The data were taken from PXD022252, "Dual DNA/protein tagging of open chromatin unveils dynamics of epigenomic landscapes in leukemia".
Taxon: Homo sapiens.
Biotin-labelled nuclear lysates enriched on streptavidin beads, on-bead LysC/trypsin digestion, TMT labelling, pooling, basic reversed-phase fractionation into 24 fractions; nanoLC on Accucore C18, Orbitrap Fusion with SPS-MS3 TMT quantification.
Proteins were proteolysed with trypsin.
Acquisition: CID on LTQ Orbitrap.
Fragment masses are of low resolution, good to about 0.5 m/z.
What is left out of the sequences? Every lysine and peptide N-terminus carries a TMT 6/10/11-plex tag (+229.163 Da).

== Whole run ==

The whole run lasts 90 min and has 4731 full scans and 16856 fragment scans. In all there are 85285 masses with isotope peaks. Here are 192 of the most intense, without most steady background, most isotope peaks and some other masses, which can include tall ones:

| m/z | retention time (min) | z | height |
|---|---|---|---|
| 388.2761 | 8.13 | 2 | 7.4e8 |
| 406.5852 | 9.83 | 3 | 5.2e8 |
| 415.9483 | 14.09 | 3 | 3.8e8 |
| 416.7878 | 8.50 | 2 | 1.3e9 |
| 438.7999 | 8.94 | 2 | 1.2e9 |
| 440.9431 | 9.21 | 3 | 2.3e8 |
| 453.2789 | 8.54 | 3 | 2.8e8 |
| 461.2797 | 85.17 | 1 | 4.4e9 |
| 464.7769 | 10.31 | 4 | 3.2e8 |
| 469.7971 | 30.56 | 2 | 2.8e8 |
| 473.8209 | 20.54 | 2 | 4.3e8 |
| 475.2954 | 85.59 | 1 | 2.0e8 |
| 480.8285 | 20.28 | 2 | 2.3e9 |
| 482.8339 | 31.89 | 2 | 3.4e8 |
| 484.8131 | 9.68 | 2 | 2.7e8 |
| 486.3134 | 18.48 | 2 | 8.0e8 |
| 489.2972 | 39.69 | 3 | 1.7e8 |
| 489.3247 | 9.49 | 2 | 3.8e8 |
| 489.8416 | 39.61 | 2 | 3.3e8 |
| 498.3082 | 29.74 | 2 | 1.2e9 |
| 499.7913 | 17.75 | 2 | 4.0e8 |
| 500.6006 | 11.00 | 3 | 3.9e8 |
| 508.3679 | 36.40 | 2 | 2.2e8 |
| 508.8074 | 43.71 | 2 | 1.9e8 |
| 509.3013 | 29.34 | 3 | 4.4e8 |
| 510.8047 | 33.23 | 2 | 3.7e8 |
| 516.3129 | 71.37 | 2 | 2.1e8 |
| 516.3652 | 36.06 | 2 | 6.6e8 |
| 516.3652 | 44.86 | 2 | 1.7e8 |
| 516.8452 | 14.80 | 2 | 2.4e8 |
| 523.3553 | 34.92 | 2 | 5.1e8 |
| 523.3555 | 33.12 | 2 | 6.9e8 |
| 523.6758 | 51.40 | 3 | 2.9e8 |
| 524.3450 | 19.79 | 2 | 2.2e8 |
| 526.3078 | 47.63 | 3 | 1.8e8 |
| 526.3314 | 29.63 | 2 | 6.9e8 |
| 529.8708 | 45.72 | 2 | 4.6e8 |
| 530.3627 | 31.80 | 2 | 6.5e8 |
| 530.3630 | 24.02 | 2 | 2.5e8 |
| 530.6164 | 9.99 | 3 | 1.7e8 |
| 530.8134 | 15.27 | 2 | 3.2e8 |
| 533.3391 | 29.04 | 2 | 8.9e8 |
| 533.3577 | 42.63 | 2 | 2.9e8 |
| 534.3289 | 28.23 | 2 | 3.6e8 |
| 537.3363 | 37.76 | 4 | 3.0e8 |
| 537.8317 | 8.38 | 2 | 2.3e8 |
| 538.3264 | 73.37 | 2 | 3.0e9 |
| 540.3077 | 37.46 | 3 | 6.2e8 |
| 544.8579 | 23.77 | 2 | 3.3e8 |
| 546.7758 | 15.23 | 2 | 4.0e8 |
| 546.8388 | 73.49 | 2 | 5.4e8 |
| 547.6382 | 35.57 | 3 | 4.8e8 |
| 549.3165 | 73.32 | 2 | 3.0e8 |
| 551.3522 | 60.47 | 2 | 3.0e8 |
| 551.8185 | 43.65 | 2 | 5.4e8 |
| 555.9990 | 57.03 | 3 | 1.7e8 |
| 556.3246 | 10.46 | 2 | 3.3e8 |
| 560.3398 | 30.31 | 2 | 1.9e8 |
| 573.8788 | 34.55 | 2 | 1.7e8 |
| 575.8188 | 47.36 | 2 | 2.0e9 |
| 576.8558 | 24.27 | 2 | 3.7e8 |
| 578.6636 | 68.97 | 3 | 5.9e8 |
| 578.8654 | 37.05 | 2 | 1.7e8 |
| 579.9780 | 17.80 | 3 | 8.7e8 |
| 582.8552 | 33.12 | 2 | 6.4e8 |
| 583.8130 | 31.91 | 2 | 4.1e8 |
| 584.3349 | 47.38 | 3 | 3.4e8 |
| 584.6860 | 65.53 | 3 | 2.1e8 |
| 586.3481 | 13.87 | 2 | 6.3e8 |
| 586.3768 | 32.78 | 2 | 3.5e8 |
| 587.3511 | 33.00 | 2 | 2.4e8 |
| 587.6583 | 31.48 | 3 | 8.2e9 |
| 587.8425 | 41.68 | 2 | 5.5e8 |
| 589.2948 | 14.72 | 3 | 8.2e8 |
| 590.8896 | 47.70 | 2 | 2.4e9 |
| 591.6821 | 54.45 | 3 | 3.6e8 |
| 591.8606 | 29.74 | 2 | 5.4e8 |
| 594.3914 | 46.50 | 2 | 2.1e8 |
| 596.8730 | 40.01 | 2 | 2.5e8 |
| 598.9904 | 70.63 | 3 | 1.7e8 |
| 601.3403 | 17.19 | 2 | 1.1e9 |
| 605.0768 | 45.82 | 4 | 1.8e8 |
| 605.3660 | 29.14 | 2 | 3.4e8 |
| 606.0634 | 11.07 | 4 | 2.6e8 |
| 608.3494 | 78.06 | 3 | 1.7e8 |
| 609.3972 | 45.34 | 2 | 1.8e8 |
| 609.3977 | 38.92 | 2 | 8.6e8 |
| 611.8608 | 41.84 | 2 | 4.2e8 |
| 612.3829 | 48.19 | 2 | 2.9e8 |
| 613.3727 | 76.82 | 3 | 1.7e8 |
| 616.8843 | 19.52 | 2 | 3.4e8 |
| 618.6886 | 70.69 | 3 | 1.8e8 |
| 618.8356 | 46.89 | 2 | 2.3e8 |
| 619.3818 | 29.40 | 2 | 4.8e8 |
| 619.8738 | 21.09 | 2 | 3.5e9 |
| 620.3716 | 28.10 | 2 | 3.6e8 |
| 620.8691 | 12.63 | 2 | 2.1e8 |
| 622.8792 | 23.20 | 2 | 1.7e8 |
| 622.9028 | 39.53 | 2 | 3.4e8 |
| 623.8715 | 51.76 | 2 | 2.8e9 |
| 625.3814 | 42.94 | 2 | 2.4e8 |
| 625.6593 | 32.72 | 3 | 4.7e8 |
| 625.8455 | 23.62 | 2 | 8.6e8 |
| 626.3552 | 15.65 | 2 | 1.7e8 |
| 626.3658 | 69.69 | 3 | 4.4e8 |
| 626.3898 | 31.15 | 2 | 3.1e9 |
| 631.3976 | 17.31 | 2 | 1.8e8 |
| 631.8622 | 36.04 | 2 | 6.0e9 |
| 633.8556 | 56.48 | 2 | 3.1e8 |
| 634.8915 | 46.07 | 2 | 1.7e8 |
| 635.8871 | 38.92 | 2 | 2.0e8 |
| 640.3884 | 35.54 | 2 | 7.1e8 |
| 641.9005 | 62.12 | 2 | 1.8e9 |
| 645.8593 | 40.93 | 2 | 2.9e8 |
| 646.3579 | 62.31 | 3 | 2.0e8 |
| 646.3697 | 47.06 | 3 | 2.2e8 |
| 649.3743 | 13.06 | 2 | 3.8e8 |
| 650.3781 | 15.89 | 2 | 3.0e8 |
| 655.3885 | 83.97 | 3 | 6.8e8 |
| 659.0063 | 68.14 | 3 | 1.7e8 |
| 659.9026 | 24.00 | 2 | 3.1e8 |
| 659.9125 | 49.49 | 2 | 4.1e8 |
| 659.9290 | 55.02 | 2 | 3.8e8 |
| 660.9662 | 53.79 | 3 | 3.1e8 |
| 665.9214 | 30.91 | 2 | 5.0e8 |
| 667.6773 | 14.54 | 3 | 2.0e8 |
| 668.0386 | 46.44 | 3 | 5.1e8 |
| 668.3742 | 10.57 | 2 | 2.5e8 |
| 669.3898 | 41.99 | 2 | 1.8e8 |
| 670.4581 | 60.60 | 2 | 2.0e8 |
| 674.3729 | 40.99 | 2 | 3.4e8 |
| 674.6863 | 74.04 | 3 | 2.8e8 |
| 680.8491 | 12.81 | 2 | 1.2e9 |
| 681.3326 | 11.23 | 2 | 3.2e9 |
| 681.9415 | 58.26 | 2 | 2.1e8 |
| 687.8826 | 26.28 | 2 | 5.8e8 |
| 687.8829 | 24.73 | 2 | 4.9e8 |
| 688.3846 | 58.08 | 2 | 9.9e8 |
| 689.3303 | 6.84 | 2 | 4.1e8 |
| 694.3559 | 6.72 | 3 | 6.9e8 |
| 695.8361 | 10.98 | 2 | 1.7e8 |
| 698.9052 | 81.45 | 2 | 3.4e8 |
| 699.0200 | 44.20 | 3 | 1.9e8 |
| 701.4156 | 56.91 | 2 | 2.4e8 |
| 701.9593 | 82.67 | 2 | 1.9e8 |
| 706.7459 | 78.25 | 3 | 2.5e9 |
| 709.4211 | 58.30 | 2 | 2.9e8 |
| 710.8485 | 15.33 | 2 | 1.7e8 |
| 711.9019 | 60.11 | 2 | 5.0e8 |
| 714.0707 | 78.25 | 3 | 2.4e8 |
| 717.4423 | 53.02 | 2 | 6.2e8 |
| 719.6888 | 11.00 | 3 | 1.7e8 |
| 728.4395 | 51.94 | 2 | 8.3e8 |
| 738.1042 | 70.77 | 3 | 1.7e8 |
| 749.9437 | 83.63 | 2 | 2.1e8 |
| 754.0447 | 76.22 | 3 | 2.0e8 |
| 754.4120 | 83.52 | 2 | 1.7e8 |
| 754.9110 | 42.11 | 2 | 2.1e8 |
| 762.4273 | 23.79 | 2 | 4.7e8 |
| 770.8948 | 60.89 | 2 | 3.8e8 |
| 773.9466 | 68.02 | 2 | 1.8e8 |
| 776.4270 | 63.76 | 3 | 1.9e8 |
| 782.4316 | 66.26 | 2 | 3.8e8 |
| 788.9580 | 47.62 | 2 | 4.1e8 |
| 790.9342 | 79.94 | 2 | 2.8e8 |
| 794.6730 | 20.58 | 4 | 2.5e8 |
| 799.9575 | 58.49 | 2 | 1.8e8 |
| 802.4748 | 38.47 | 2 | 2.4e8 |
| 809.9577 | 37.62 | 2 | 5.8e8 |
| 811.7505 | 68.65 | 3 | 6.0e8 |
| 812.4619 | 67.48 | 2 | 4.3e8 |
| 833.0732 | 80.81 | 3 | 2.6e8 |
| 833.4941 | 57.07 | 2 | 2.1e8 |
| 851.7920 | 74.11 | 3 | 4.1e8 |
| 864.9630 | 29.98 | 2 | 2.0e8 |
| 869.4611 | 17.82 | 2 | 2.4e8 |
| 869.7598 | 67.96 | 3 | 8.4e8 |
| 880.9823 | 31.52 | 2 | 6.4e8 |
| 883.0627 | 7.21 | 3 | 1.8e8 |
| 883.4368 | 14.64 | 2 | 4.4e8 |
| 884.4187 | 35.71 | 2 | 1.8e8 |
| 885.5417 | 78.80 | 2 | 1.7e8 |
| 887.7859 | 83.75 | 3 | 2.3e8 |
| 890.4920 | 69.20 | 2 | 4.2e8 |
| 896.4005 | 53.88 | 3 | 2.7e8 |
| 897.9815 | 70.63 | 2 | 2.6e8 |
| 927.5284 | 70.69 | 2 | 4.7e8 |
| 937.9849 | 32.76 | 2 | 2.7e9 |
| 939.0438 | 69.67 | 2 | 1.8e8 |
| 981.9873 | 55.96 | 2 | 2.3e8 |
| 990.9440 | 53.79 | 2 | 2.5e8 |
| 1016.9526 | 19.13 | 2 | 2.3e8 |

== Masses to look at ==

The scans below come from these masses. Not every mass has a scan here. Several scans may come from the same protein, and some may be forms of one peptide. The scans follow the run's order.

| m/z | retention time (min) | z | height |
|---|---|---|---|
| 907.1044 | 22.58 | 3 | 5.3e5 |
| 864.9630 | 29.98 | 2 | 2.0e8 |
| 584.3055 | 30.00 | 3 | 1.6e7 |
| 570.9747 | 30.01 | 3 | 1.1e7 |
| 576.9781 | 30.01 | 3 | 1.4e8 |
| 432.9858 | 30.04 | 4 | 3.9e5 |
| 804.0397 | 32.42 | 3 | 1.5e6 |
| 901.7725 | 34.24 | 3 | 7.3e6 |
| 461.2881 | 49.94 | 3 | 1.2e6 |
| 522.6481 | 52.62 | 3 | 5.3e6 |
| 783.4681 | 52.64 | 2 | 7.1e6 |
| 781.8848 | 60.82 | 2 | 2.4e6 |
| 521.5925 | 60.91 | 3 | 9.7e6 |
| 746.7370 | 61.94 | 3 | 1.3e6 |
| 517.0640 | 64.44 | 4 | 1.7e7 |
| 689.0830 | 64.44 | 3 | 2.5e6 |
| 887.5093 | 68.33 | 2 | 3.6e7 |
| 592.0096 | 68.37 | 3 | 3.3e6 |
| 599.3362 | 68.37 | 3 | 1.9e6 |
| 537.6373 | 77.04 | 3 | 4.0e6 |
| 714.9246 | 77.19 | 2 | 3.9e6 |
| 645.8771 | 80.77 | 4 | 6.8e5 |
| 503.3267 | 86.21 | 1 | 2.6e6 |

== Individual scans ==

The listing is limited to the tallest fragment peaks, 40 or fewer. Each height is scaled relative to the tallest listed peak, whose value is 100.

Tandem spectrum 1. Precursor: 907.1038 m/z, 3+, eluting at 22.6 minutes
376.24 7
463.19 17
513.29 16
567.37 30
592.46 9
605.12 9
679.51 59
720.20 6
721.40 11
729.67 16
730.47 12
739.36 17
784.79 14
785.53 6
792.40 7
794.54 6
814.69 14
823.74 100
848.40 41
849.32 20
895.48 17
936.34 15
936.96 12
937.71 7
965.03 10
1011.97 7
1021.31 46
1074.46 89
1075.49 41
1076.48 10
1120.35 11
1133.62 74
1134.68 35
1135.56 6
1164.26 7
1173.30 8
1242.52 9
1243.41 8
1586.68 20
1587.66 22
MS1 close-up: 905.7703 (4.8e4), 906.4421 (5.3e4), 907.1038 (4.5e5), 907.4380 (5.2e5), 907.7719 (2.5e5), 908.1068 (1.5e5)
Ion assignments: 376.24 (y1 +K), 463.19 (y2 +S), 592.46 (y3 +E), 792.40 (y5 +IS), 1133.62 (y8 +PED), 567.37 (y8++), 739.36 (y11++ +DTQ), 823.74 (y13++ +PA), 936.34 (y15++ +PE), 720.20 (b4), 848.40 (b5 +Q), 1074.46 (b7 +PE), 1242.52 (b9 +PA), 729.67 (b11++ +DT), 1586.68 (b12 +Q), 1021.31 (b16++), 784.79 (b12-H2O++), 1011.97 (b16-H2O++), 679.51 (b10++ or y4), 849.32 (b5 13C), 1075.49 (b7 13C), 1134.68 (y8 13C), 1243.41 (b9 13C), 1587.66 (b12 13C)
Proposed sequence: M(+15.99)EVDQPEPADTQPEDISESK
Assignment confidence: 99%

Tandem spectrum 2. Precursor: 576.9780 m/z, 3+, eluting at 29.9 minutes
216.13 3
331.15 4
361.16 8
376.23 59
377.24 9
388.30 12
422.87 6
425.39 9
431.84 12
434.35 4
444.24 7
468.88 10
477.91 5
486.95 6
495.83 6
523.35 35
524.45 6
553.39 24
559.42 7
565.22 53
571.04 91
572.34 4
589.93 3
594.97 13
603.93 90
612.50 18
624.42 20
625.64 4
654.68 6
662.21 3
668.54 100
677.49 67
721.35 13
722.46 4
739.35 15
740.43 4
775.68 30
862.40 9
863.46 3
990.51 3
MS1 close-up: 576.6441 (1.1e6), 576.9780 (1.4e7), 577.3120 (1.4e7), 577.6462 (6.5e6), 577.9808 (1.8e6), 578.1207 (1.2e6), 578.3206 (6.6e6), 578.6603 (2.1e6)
Ion assignments: 376.23 (y1 +K), 523.35 (y2 +F), 624.42 (y3 +T), 739.35 (y4 +D), 434.35 (y5++ +Q), 477.91 (y6++ +S), 559.42 (y7++ +Y), 444.24 (b2 +DV), 612.50 (b4 +PA), 388.30 (b5++ +Y), 862.40 (b6 +S), 431.84 (b6++), 990.51 (b7 +Q), 495.83 (b7++), 553.39 (b8++ +D), 603.93 (b9++ +T), 677.49 (b10++ +F), 721.35 (y4-H2O), 425.39 (y5-H2O++), 468.88 (y6-H2O++), 422.87 (b6-H2O++), 486.95 (b7-H2O++), 668.54 (b10-H2O++), 594.97 (y8++ or b9-H2O++), 571.04 (precursor-H2O+++), 377.24 (y1 13C), 524.45 (y2 13C), 740.43 (y4 13C), 863.46 (b6 13C)
Proposed sequence: DVPAYSQDTFK
Assignment confidence: 99%

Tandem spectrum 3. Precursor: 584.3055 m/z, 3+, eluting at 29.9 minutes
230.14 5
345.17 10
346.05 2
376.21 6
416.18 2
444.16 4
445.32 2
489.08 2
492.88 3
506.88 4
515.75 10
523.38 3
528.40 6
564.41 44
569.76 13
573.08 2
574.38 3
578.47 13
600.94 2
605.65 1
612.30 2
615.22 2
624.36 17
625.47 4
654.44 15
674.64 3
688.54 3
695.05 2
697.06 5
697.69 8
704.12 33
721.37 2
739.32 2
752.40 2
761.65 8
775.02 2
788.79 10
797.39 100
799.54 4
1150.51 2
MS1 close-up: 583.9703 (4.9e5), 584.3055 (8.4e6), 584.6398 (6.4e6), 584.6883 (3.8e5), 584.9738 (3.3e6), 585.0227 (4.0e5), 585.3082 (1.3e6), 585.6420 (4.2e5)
Against scan 2, this peptide measures about 21.98 Da heavier. The peaks in common include scan 2's b2, b4, y1 and y3. Moved by the same mass, divided by the ion's charge: that scan's b8++ to 564.41, b10++ to 688.54, y4 to 761.65, y6++ to 489.08.
Ion assignments: 376.21 (y1 +K), 624.36 (y3 +TF), 761.65 (y4 +D(+21.98)), 489.08 (y6++ +SQ), 654.44 (y9++ +PAY), 704.12 (y10++ +V), 345.17 (b1 +D), 444.16 (b2 +V), 612.30 (b4 +PA), 564.41 (b8++), 688.54 (b10++ +TF), 578.47 (precursor-H2O+++), 445.32 (b2 13C), 625.47 (y3 13C)
Proposed sequence: DVPAYSQDTFK plus a sodium ion in place of a proton (+21.982 Da), site not determined
Assignment confidence: 90%

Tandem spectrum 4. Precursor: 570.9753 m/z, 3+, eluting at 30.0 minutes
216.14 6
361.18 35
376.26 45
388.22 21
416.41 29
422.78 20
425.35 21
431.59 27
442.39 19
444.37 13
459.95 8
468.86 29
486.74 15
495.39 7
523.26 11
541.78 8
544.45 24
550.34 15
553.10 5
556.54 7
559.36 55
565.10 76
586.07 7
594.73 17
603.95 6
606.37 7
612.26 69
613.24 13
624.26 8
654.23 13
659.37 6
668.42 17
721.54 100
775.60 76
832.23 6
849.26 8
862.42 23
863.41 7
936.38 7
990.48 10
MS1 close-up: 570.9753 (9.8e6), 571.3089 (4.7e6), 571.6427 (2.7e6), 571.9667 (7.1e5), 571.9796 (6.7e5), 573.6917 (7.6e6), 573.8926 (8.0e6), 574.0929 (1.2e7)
Compared with scan 2, this peptide measures about 18.01 Da lighter. The peaks in common include scan 2's b4, b5++, b6, b6++, b7, y1, y2 and y3. Shifted by that mass, divided by the ion's charge: scan 2's b8++ to 544.45, b9++ to 594.73, b10++ to 668.42, y4 to 721.54, y5++ to 425.35.
Ion assignments: 376.26 (y1 +K), 523.26 (y2 +F), 624.26 (y3 +T), 721.54 (y4 +D(-18.01)), 361.18 (y4++), 849.26 (y5 +Q), 425.35 (y5++), 936.38 (y6 +S), 468.86 (y6++), 550.34 (y7++ +Y), 444.37 (b2 +DV), 612.26 (b4 +PA), 775.60 (b5 +Y), 388.22 (b5++), 862.42 (b6 +S), 431.59 (b6++), 990.48 (b7 +Q), 544.45 (b8++ +D(-18.01)), 594.73 (b9++ +T), 668.42 (b10++ +F), 606.37 (y3-H2O), 459.95 (y6-H2O++), 422.78 (b6-H2O++), 486.74 (b7-H2O++), 659.37 (b10-H2O++), 416.41 (y5-H2O++ or a2), 565.10 (precursor-H2O+++), 613.24 (b4 13C), 863.41 (b6 13C)
Proposed sequence: DVPAYSQD(-18.01)TFK
Assignment confidence: 60%
Could also be: DVPAYSQDT(-18.01)FK (30%)
The site of the modification is ambiguous.

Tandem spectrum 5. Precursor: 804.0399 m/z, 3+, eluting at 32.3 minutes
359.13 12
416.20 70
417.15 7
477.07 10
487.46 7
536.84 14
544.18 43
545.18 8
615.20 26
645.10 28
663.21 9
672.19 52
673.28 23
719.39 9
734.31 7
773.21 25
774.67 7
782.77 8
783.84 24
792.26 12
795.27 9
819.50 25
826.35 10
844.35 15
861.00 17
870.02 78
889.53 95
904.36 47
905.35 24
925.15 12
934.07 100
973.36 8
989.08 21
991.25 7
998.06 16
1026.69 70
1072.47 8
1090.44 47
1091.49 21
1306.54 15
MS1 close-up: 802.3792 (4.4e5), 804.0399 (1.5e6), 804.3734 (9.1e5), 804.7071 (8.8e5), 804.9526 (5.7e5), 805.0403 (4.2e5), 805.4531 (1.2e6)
Ion assignments: 359.13 (y3 +PSR), 416.20 (y4 +G), 544.18 (y5 +Q), 615.20 (y6 +A), 672.19 (y7 +G), 773.21 (y8 +T), 844.35 (y9 +A), 973.36 (y10 +E), 487.46 (y10++), 904.36 (b6), 991.25 (b7 +S), 1090.44 (b8 +V), 1306.54 (b10 +SE), 719.39 (b11++ +M), 783.84 (b12++ +E), 819.50 (b13++ +A), 870.02 (b14++ +T), 934.07 (b16++ +GA), 998.06 (b17++ +Q), 1026.69 (b18++ +G), 826.35 (y9-H2O), 1072.47 (b8-H2O), 774.67 (b12-H2O++), 861.00 (b14-H2O++), 889.53 (b15-H2O++), 989.08 (b17-H2O++), 417.15 (y4 13C), 545.18 (y5 13C), 673.28 (y7 13C), 905.35 (b6 13C), 1091.49 (b8 13C)
Proposed sequence: MEEEGVSVSEMEATGAQGPSR
Assignment confidence: 99%

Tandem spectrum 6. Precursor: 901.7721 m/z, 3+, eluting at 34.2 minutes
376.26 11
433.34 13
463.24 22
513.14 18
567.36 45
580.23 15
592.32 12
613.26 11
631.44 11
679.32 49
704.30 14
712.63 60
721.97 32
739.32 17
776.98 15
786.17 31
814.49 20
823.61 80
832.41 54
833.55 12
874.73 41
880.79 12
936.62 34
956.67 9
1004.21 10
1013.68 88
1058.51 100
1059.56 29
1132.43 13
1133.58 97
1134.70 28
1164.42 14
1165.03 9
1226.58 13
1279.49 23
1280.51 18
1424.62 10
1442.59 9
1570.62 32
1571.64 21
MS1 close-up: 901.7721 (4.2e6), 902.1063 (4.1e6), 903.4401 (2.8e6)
Compared with scan 1, the neutral mass is about 16.00 Da lighter. Recurring here: scan 1's y1, y2, y3, y8, y8++, y11++, y13++ and y15++. Moved by the same mass, divided by the ion's charge: that scan's b4 to 704.30, b5 to 832.41, b7 to 1058.51, b9 to 1226.58, b11++ to 721.97.
Ion assignments: 376.26 (y1 +K), 463.24 (y2 +S), 592.32 (y3 +E), 679.32 (y4 +S), 1133.58 (y8), 567.36 (y8++), 631.44 (y9++ +Q), 739.32 (y11++ +DT), 823.61 (y13++ +PA), 936.62 (y15++ +PE), 704.30 (b4), 832.41 (b5 +Q), 1058.51 (b7 +PE), 1226.58 (b9 +PA), 1442.59 (b11 +DT), 721.97 (b11++), 1570.62 (b12 +Q), 786.17 (b12++), 956.67 (b15++ +PED), 1164.42 (b19++), 1424.62 (b11-H2O), 776.98 (b12-H2O++), 1004.21 (b16-H2O++), 814.49 (y13-H2O++ or b5-H2O), 833.55 (b5 13C), 1059.56 (b7 13C), 1134.70 (y8 13C), 1571.64 (b12 13C)
Proposed sequence: MEVDQPEPADTQPEDISESK
Assignment confidence: 99%

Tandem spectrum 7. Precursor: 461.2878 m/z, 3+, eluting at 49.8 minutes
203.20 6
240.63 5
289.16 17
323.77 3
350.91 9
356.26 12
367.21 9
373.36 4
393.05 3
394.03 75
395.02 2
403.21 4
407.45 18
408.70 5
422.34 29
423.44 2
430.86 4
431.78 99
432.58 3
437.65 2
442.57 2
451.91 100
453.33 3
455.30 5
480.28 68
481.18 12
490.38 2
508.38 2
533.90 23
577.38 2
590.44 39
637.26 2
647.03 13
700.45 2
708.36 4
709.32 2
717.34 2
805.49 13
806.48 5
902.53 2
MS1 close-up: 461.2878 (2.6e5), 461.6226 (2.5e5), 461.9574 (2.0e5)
Ion assignments: 203.20 (y2 +IA), 453.33 (y4 +HL), 637.26 (y6 +AL), 708.36 (y7 +A), 805.49 (y8 +P), 403.21 (y8++), 902.53 (y9 +P), 451.91 (y9++), 367.21 (b1 +H), 480.28 (b2 +L), 240.63 (b2++), 577.38 (b3 +P), 289.16 (b3++), 373.36 (b5++ +PA), 408.70 (b6++ +A), 533.90 (b8++ +LH), 356.26 (b8+++), 590.44 (b9++ +L), 394.03 (b9+++), 647.03 (b10++ +I), 431.78 (b10+++), 455.30 (precursor-H2O+++), 481.18 (b2 13C), 709.32 (y7 13C), 806.48 (y8 13C)
Proposed sequence: HLPPAALHLIA
Assignment confidence: 99%

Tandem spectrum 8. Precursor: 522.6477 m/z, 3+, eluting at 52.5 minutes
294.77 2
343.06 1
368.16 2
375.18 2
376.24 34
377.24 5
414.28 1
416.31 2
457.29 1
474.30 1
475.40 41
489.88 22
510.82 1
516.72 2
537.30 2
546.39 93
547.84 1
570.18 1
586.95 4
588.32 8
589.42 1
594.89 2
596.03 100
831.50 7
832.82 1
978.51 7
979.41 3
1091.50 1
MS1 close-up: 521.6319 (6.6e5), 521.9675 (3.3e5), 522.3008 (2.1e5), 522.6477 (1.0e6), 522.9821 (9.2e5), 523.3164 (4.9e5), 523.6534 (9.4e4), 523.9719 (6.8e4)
Ion assignments: 376.24 (y1 +K), 475.40 (y2 +V), 588.32 (y3 +L), 831.50 (b7), 416.31 (b7++), 978.51 (b8 +F), 489.88 (b8++), 546.39 (b9++ +L), 596.03 (b10++ +V), 537.30 (b9-H2O++), 586.95 (b10-H2O++), 516.72 (precursor-H2O+++), 377.24 (y1 13C), 589.42 (y3 13C), 979.41 (b8 13C)
Proposed sequence: IAAGSSDFLVK
Assignment confidence: 99%

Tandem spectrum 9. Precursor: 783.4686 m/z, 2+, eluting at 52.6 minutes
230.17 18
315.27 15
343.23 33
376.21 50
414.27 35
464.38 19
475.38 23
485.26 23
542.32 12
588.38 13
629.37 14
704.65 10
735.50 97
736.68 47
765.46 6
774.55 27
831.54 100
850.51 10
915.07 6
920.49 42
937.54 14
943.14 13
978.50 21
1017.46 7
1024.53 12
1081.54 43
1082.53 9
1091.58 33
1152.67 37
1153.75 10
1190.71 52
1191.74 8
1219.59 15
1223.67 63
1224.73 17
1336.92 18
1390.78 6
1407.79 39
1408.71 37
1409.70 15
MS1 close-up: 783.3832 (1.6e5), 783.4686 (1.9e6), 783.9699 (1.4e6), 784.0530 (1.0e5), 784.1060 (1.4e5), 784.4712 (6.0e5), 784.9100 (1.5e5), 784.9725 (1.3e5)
Same neutral mass as scan 8, in a different charge state and at about the same time. Shared peaks include scan 8's b7, b8, y1, y2 and y3.
Ion assignments: 376.21 (y1 +K), 475.38 (y2 +V), 588.38 (y3 +L), 735.50 (y4 +F), 850.51 (y5 +D), 937.54 (y6 +S), 1024.53 (y7 +S), 1081.54 (y8 +G), 1152.67 (y9 +A), 1223.67 (y10 +A), 343.23 (b1 +I), 414.27 (b2 +A), 485.26 (b3 +A), 542.32 (b4 +G), 629.37 (b5 +S), 831.54 (b7 +SD), 978.50 (b8 +F), 1091.58 (b9 +L), 1190.71 (b10 +V), 920.49 (y6-NH3), 315.27 (a1), 774.55 (precursor-H2O++), 736.68 (y4 13C), 1082.53 (y8 13C), 1153.75 (y9 13C), 1191.74 (b10 13C), 1224.73 (y10 13C)
Proposed sequence: IAAGSSDFLVK
Assignment confidence: 99%

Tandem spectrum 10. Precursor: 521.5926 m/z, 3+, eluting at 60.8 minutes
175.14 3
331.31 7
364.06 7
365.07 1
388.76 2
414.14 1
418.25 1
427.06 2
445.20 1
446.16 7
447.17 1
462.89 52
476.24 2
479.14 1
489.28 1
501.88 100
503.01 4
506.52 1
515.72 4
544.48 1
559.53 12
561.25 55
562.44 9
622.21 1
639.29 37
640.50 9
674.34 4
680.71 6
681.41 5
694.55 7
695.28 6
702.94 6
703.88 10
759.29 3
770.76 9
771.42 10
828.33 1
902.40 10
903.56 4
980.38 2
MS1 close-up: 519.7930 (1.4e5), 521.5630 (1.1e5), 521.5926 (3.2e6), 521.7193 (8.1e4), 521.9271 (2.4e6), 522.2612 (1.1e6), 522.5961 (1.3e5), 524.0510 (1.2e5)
Ion assignments: 175.14 (y1 +R), 476.24 (y4 +GPF), 639.29 (y5 +Y), 501.88 (y8++ +LLD(+21.98)), 559.53 (y9++ +D), 446.16 (b2 +SE), 561.25 (b3 +D), 674.34 (b4 +L), 462.89 (b6++ +LD(+21.98)), 695.28 (b10++), 759.29 (y6-NH3), 515.72 (precursor-H2O+++), 447.17 (b2 13C), 562.44 (b3 13C)
Proposed sequence: SEDLLDYGPFR, carrying a sodium ion in place of a proton (+21.982 Da) at an undetermined site
Assignment confidence: 90%

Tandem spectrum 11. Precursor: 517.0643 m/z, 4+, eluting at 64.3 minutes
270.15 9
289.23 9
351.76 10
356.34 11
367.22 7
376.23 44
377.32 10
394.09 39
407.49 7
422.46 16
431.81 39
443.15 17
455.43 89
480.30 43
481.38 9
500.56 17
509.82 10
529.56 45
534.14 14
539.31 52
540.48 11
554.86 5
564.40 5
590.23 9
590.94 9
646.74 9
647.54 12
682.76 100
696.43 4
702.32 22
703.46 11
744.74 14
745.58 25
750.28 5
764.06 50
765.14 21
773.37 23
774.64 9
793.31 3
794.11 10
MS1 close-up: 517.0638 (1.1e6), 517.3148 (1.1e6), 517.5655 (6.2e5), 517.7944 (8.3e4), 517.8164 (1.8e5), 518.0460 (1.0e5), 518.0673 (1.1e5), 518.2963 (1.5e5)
Compared with scan 7, this peptide measures about 683.39 Da heavier. The peaks in common include that scan's b1, b2, b3++, b8++, b9++, b9+++, b10++ and b10+++. Shifted by that mass, divided by the ion's charge: that scan's y9++ to 793.31 (y12++ here).
Ion assignments: 376.23 (y1 +K), 539.31 (y2 +Y), 270.15 (y2++), 702.32 (y3 +Y), 351.76 (y3++), 773.37 (y4 +A), 696.43 (y10++), 793.31 (y12++ +PP), 529.56 (y12+++), 367.22 (b1 +H), 480.30 (b2 +L), 289.23 (b3++ +P), 534.14 (b8++), 590.23 (b9++ +L), 394.09 (b9+++), 646.74 (b10++ +I), 431.81 (b10+++), 682.76 (b11++ +A), 455.43 (b11+++), 764.06 (b12++ +Y), 377.32 (y1 13C), 481.38 (b2 13C), 540.48 (y2 13C), 703.46 (y3 13C)
Proposed sequence: HLPPAALHLIAYYK
Assignment confidence: 99%

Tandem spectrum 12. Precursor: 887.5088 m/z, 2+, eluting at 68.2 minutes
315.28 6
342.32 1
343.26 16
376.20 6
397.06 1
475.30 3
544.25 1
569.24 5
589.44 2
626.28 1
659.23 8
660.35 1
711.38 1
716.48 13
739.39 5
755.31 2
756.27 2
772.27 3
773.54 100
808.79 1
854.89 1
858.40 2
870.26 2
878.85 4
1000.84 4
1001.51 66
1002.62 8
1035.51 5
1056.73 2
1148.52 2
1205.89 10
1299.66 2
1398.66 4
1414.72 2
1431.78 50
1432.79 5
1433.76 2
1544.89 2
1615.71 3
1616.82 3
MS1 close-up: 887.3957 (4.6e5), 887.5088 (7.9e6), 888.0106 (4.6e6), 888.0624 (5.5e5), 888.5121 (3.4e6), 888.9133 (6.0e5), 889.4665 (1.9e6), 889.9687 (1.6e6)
Ion assignments: 376.20 (y1 +K), 475.30 (y2 +V), 589.44 (y3 +N), 773.54 (y5 +PS), 1035.51 (y7 +FD), 1431.78 (y11), 716.48 (y11++), 343.26 (b1 +I), 569.24 (b3 +PE), 739.39 (b5 +GL), 1001.51 (b7 +FD), 1299.66 (b10 +PSN), 1398.66 (b11 +V), 755.31 (y5-H2O), 1414.72 (y11-NH3), 315.28 (a1), 1002.62 (b7 13C), 1432.79 (y11 13C)
Proposed sequence: IPEGLFDPSNVK
Assignment confidence: 99%

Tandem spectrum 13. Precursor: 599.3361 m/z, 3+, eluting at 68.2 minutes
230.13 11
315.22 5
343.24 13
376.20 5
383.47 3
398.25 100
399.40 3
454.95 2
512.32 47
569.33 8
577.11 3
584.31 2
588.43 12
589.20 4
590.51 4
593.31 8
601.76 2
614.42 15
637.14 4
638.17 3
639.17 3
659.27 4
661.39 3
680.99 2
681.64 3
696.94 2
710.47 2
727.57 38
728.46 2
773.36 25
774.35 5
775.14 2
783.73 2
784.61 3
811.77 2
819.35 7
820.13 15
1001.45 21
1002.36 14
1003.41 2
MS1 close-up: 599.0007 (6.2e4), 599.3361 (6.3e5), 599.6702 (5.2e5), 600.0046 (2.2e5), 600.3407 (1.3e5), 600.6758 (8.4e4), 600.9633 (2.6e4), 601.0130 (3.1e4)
Ion assignments: 376.20 (y1 +K), 773.36 (y5), 614.42 (y9++), 727.57 (y11++ +PE), 343.24 (b1 +I), 569.33 (b3 +PE), 512.32 (b7++), 661.39 (b10++ +PSN), 659.27 (y4-NH3), 315.22 (a1), 593.31 (precursor-H2O+++), 774.35 (y5 13C)
Proposed sequence: IPEGLFDPSNVK with a sodium ion in place of a proton (+21.982 Da); the site is not settled
Assignment confidence: 40%

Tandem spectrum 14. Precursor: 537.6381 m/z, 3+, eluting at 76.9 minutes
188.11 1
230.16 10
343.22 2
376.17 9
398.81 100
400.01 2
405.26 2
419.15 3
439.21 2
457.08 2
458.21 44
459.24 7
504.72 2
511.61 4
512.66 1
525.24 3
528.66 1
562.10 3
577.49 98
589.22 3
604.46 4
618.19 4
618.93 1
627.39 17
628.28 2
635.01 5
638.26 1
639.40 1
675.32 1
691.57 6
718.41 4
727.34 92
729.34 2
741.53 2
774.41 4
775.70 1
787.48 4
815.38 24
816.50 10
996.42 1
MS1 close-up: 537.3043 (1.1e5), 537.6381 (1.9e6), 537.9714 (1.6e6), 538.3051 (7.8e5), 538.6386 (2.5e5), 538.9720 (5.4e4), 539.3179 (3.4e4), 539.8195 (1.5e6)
Ion assignments: 376.17 (y1 +K), 675.32 (y3 +LW), 774.41 (y4 +V), 511.61 (y6++ +PE(+21.98)), 577.49 (y7++ +M), 635.01 (y8++ +D), 343.22 (b1 +L), 458.21 (b2 +D), 589.22 (b3 +M), 419.15 (b5++ +PE(+21.98)), 525.24 (b7++ +VL), 618.19 (b8++ +W), 459.24 (b2 13C)
Proposed sequence: LDMPEVLWK and a sodium ion in place of a proton (+21.982 Da), position not fixed by the fragments
Assignment confidence: 90%

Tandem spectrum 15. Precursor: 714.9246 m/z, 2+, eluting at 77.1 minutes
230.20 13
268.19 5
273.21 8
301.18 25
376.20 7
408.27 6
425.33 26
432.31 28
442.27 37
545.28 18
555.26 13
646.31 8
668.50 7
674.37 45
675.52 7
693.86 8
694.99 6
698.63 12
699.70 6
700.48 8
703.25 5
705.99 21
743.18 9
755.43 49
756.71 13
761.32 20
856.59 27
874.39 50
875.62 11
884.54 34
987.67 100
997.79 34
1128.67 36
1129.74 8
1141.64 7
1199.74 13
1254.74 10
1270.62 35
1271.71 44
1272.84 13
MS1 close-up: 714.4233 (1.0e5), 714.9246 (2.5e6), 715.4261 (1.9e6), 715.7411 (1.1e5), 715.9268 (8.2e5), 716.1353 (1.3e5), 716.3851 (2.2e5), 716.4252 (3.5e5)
Ion assignments: 442.27 (y4), 555.26 (y5 +L), 668.50 (y6 +L), 755.43 (y7 +S), 884.54 (y8 +E), 997.79 (y9 +L), 1128.67 (y10 +M), 301.18 (b1 +A), 432.31 (b2 +M), 545.28 (b3 +L), 674.37 (b4 +E), 761.32 (b5 +S), 874.39 (b6 +L), 987.67 (b7 +L), 1141.64 (b9 +PG), 1254.74 (b10 +I), 425.33 (y4-NH3), 856.59 (b6-H2O), 273.21 (a1), 646.31 (a4), 705.99 (precursor-H2O++), 675.52 (b4 13C), 1129.74 (y10 13C)
Proposed sequence: AMLESLLPGIR
Assignment confidence: 99%

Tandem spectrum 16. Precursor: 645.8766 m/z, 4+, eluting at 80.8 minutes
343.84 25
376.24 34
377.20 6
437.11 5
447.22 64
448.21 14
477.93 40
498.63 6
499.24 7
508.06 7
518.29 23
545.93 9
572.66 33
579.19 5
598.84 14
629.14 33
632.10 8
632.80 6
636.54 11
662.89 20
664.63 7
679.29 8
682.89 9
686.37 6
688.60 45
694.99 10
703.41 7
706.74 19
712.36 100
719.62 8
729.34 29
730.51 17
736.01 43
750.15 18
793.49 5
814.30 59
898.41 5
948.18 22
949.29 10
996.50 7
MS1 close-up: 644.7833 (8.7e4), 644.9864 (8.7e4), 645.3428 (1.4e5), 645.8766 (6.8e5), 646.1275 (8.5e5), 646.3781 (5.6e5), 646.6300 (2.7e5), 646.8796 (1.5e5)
Ion assignments: 376.24 (y1 +K), 447.22 (y2 +A), 518.29 (y3 +A), 686.37 (y5 +PA), 343.84 (y5++), 477.93 (y9++), 598.84 (y11++ +NQ), 662.89 (y12++ +Q), 719.62 (y13++ +L), 729.34 (b5), 750.15 (b12++), 814.30 (b13++ +Q), 948.18 (b17++), 377.20 (y1 13C), 448.21 (y2 13C), 730.51 (b5 13C)
Proposed sequence: TLTALPGLFLQNQPGGGPAAAK
Assignment confidence: 90%

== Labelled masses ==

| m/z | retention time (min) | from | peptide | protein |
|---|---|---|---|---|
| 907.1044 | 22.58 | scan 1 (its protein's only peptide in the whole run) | M(+15.99)EVDQPEPADTQPEDISESK | EP300 (rests on one peptide) |
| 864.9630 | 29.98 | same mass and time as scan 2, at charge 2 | DVPAYSQDTFK | RPN1 |
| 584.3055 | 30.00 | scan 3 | DVPAYSQDTFK plus a sodium ion in place of a proton (+21.982 Da), site not determined | RPN1 |
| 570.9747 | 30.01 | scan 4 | DVPAYSQD(-18.01)TFK (site uncertain) | RPN1 |
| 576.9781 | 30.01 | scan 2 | DVPAYSQDTFK | RPN1 |
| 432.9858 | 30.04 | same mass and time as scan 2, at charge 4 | DVPAYSQDTFK | RPN1 |
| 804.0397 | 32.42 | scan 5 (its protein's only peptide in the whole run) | MEEEGVSVSEMEATGAQGPSR | CENPT (rests on one peptide) |
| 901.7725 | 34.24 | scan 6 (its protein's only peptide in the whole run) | MEVDQPEPADTQPEDISESK | EP300 (rests on one peptide) |
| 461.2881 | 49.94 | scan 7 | HLPPAALHLIA | BAZ1B |
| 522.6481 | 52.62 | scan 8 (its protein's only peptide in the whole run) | IAAGSSDFLVK | WDHD1 (rests on one peptide) |
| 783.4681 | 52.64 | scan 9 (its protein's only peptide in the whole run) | IAAGSSDFLVK | WDHD1 (rests on one peptide) |
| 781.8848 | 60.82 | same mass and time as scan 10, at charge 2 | SEDLLDYGPFR with a sodium ion in place of a proton (+21.982 Da); the site is not settled | RPN1 |
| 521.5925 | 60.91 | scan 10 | SEDLLDYGPFR and a sodium ion in place of a proton (+21.982 Da), position not fixed by the fragments | RPN1 |
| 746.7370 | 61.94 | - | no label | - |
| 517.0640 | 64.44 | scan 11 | HLPPAALHLIAYYK | BAZ1B |
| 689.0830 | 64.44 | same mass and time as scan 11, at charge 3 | HLPPAALHLIAYYK | BAZ1B |
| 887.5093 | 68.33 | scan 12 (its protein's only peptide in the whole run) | IPEGLFDPSNVK | ACTL6A (or a close relative) (rests on one peptide) |
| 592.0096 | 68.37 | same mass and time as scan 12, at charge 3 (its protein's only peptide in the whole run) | IPEGLFDPSNVK | ACTL6A (or a close relative) (rests on one peptide) |
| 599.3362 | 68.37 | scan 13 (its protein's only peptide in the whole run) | IPEGLFDPSNVK with a sodium ion in place of a proton (+21.982 Da) (unlocalised) (only a guess) | ACTL6A (or a close relative), if the peptide is right (rests on one peptide) |
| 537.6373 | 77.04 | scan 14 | LDMPEVLWK, carrying a sodium ion in place of a proton (+21.982 Da) at an undetermined site | CRNKL1 |
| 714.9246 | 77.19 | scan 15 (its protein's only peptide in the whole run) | AMLESLLPGIR | NPEPPS (rests on one peptide) |
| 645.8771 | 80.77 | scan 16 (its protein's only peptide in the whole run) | TLTALPGLFLQNQPGGGPAAAK | AP4E1 (rests on one peptide) |
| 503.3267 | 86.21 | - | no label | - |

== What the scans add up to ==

- Scans 2, 3, 4 and 10: 2 peptides of Dolichyl-diphosphooligosaccharide--protein glycosyltransferase subunit 1 (RPN1, P04843). These scans cover residues 194-215 of its 607 residues.
- Scans 7 and 11: 2 peptides of Tyrosine-protein kinase BAZ1B (BAZ1B, Q9UIG0). These scans cover residues 470-483 of its 1483 residues.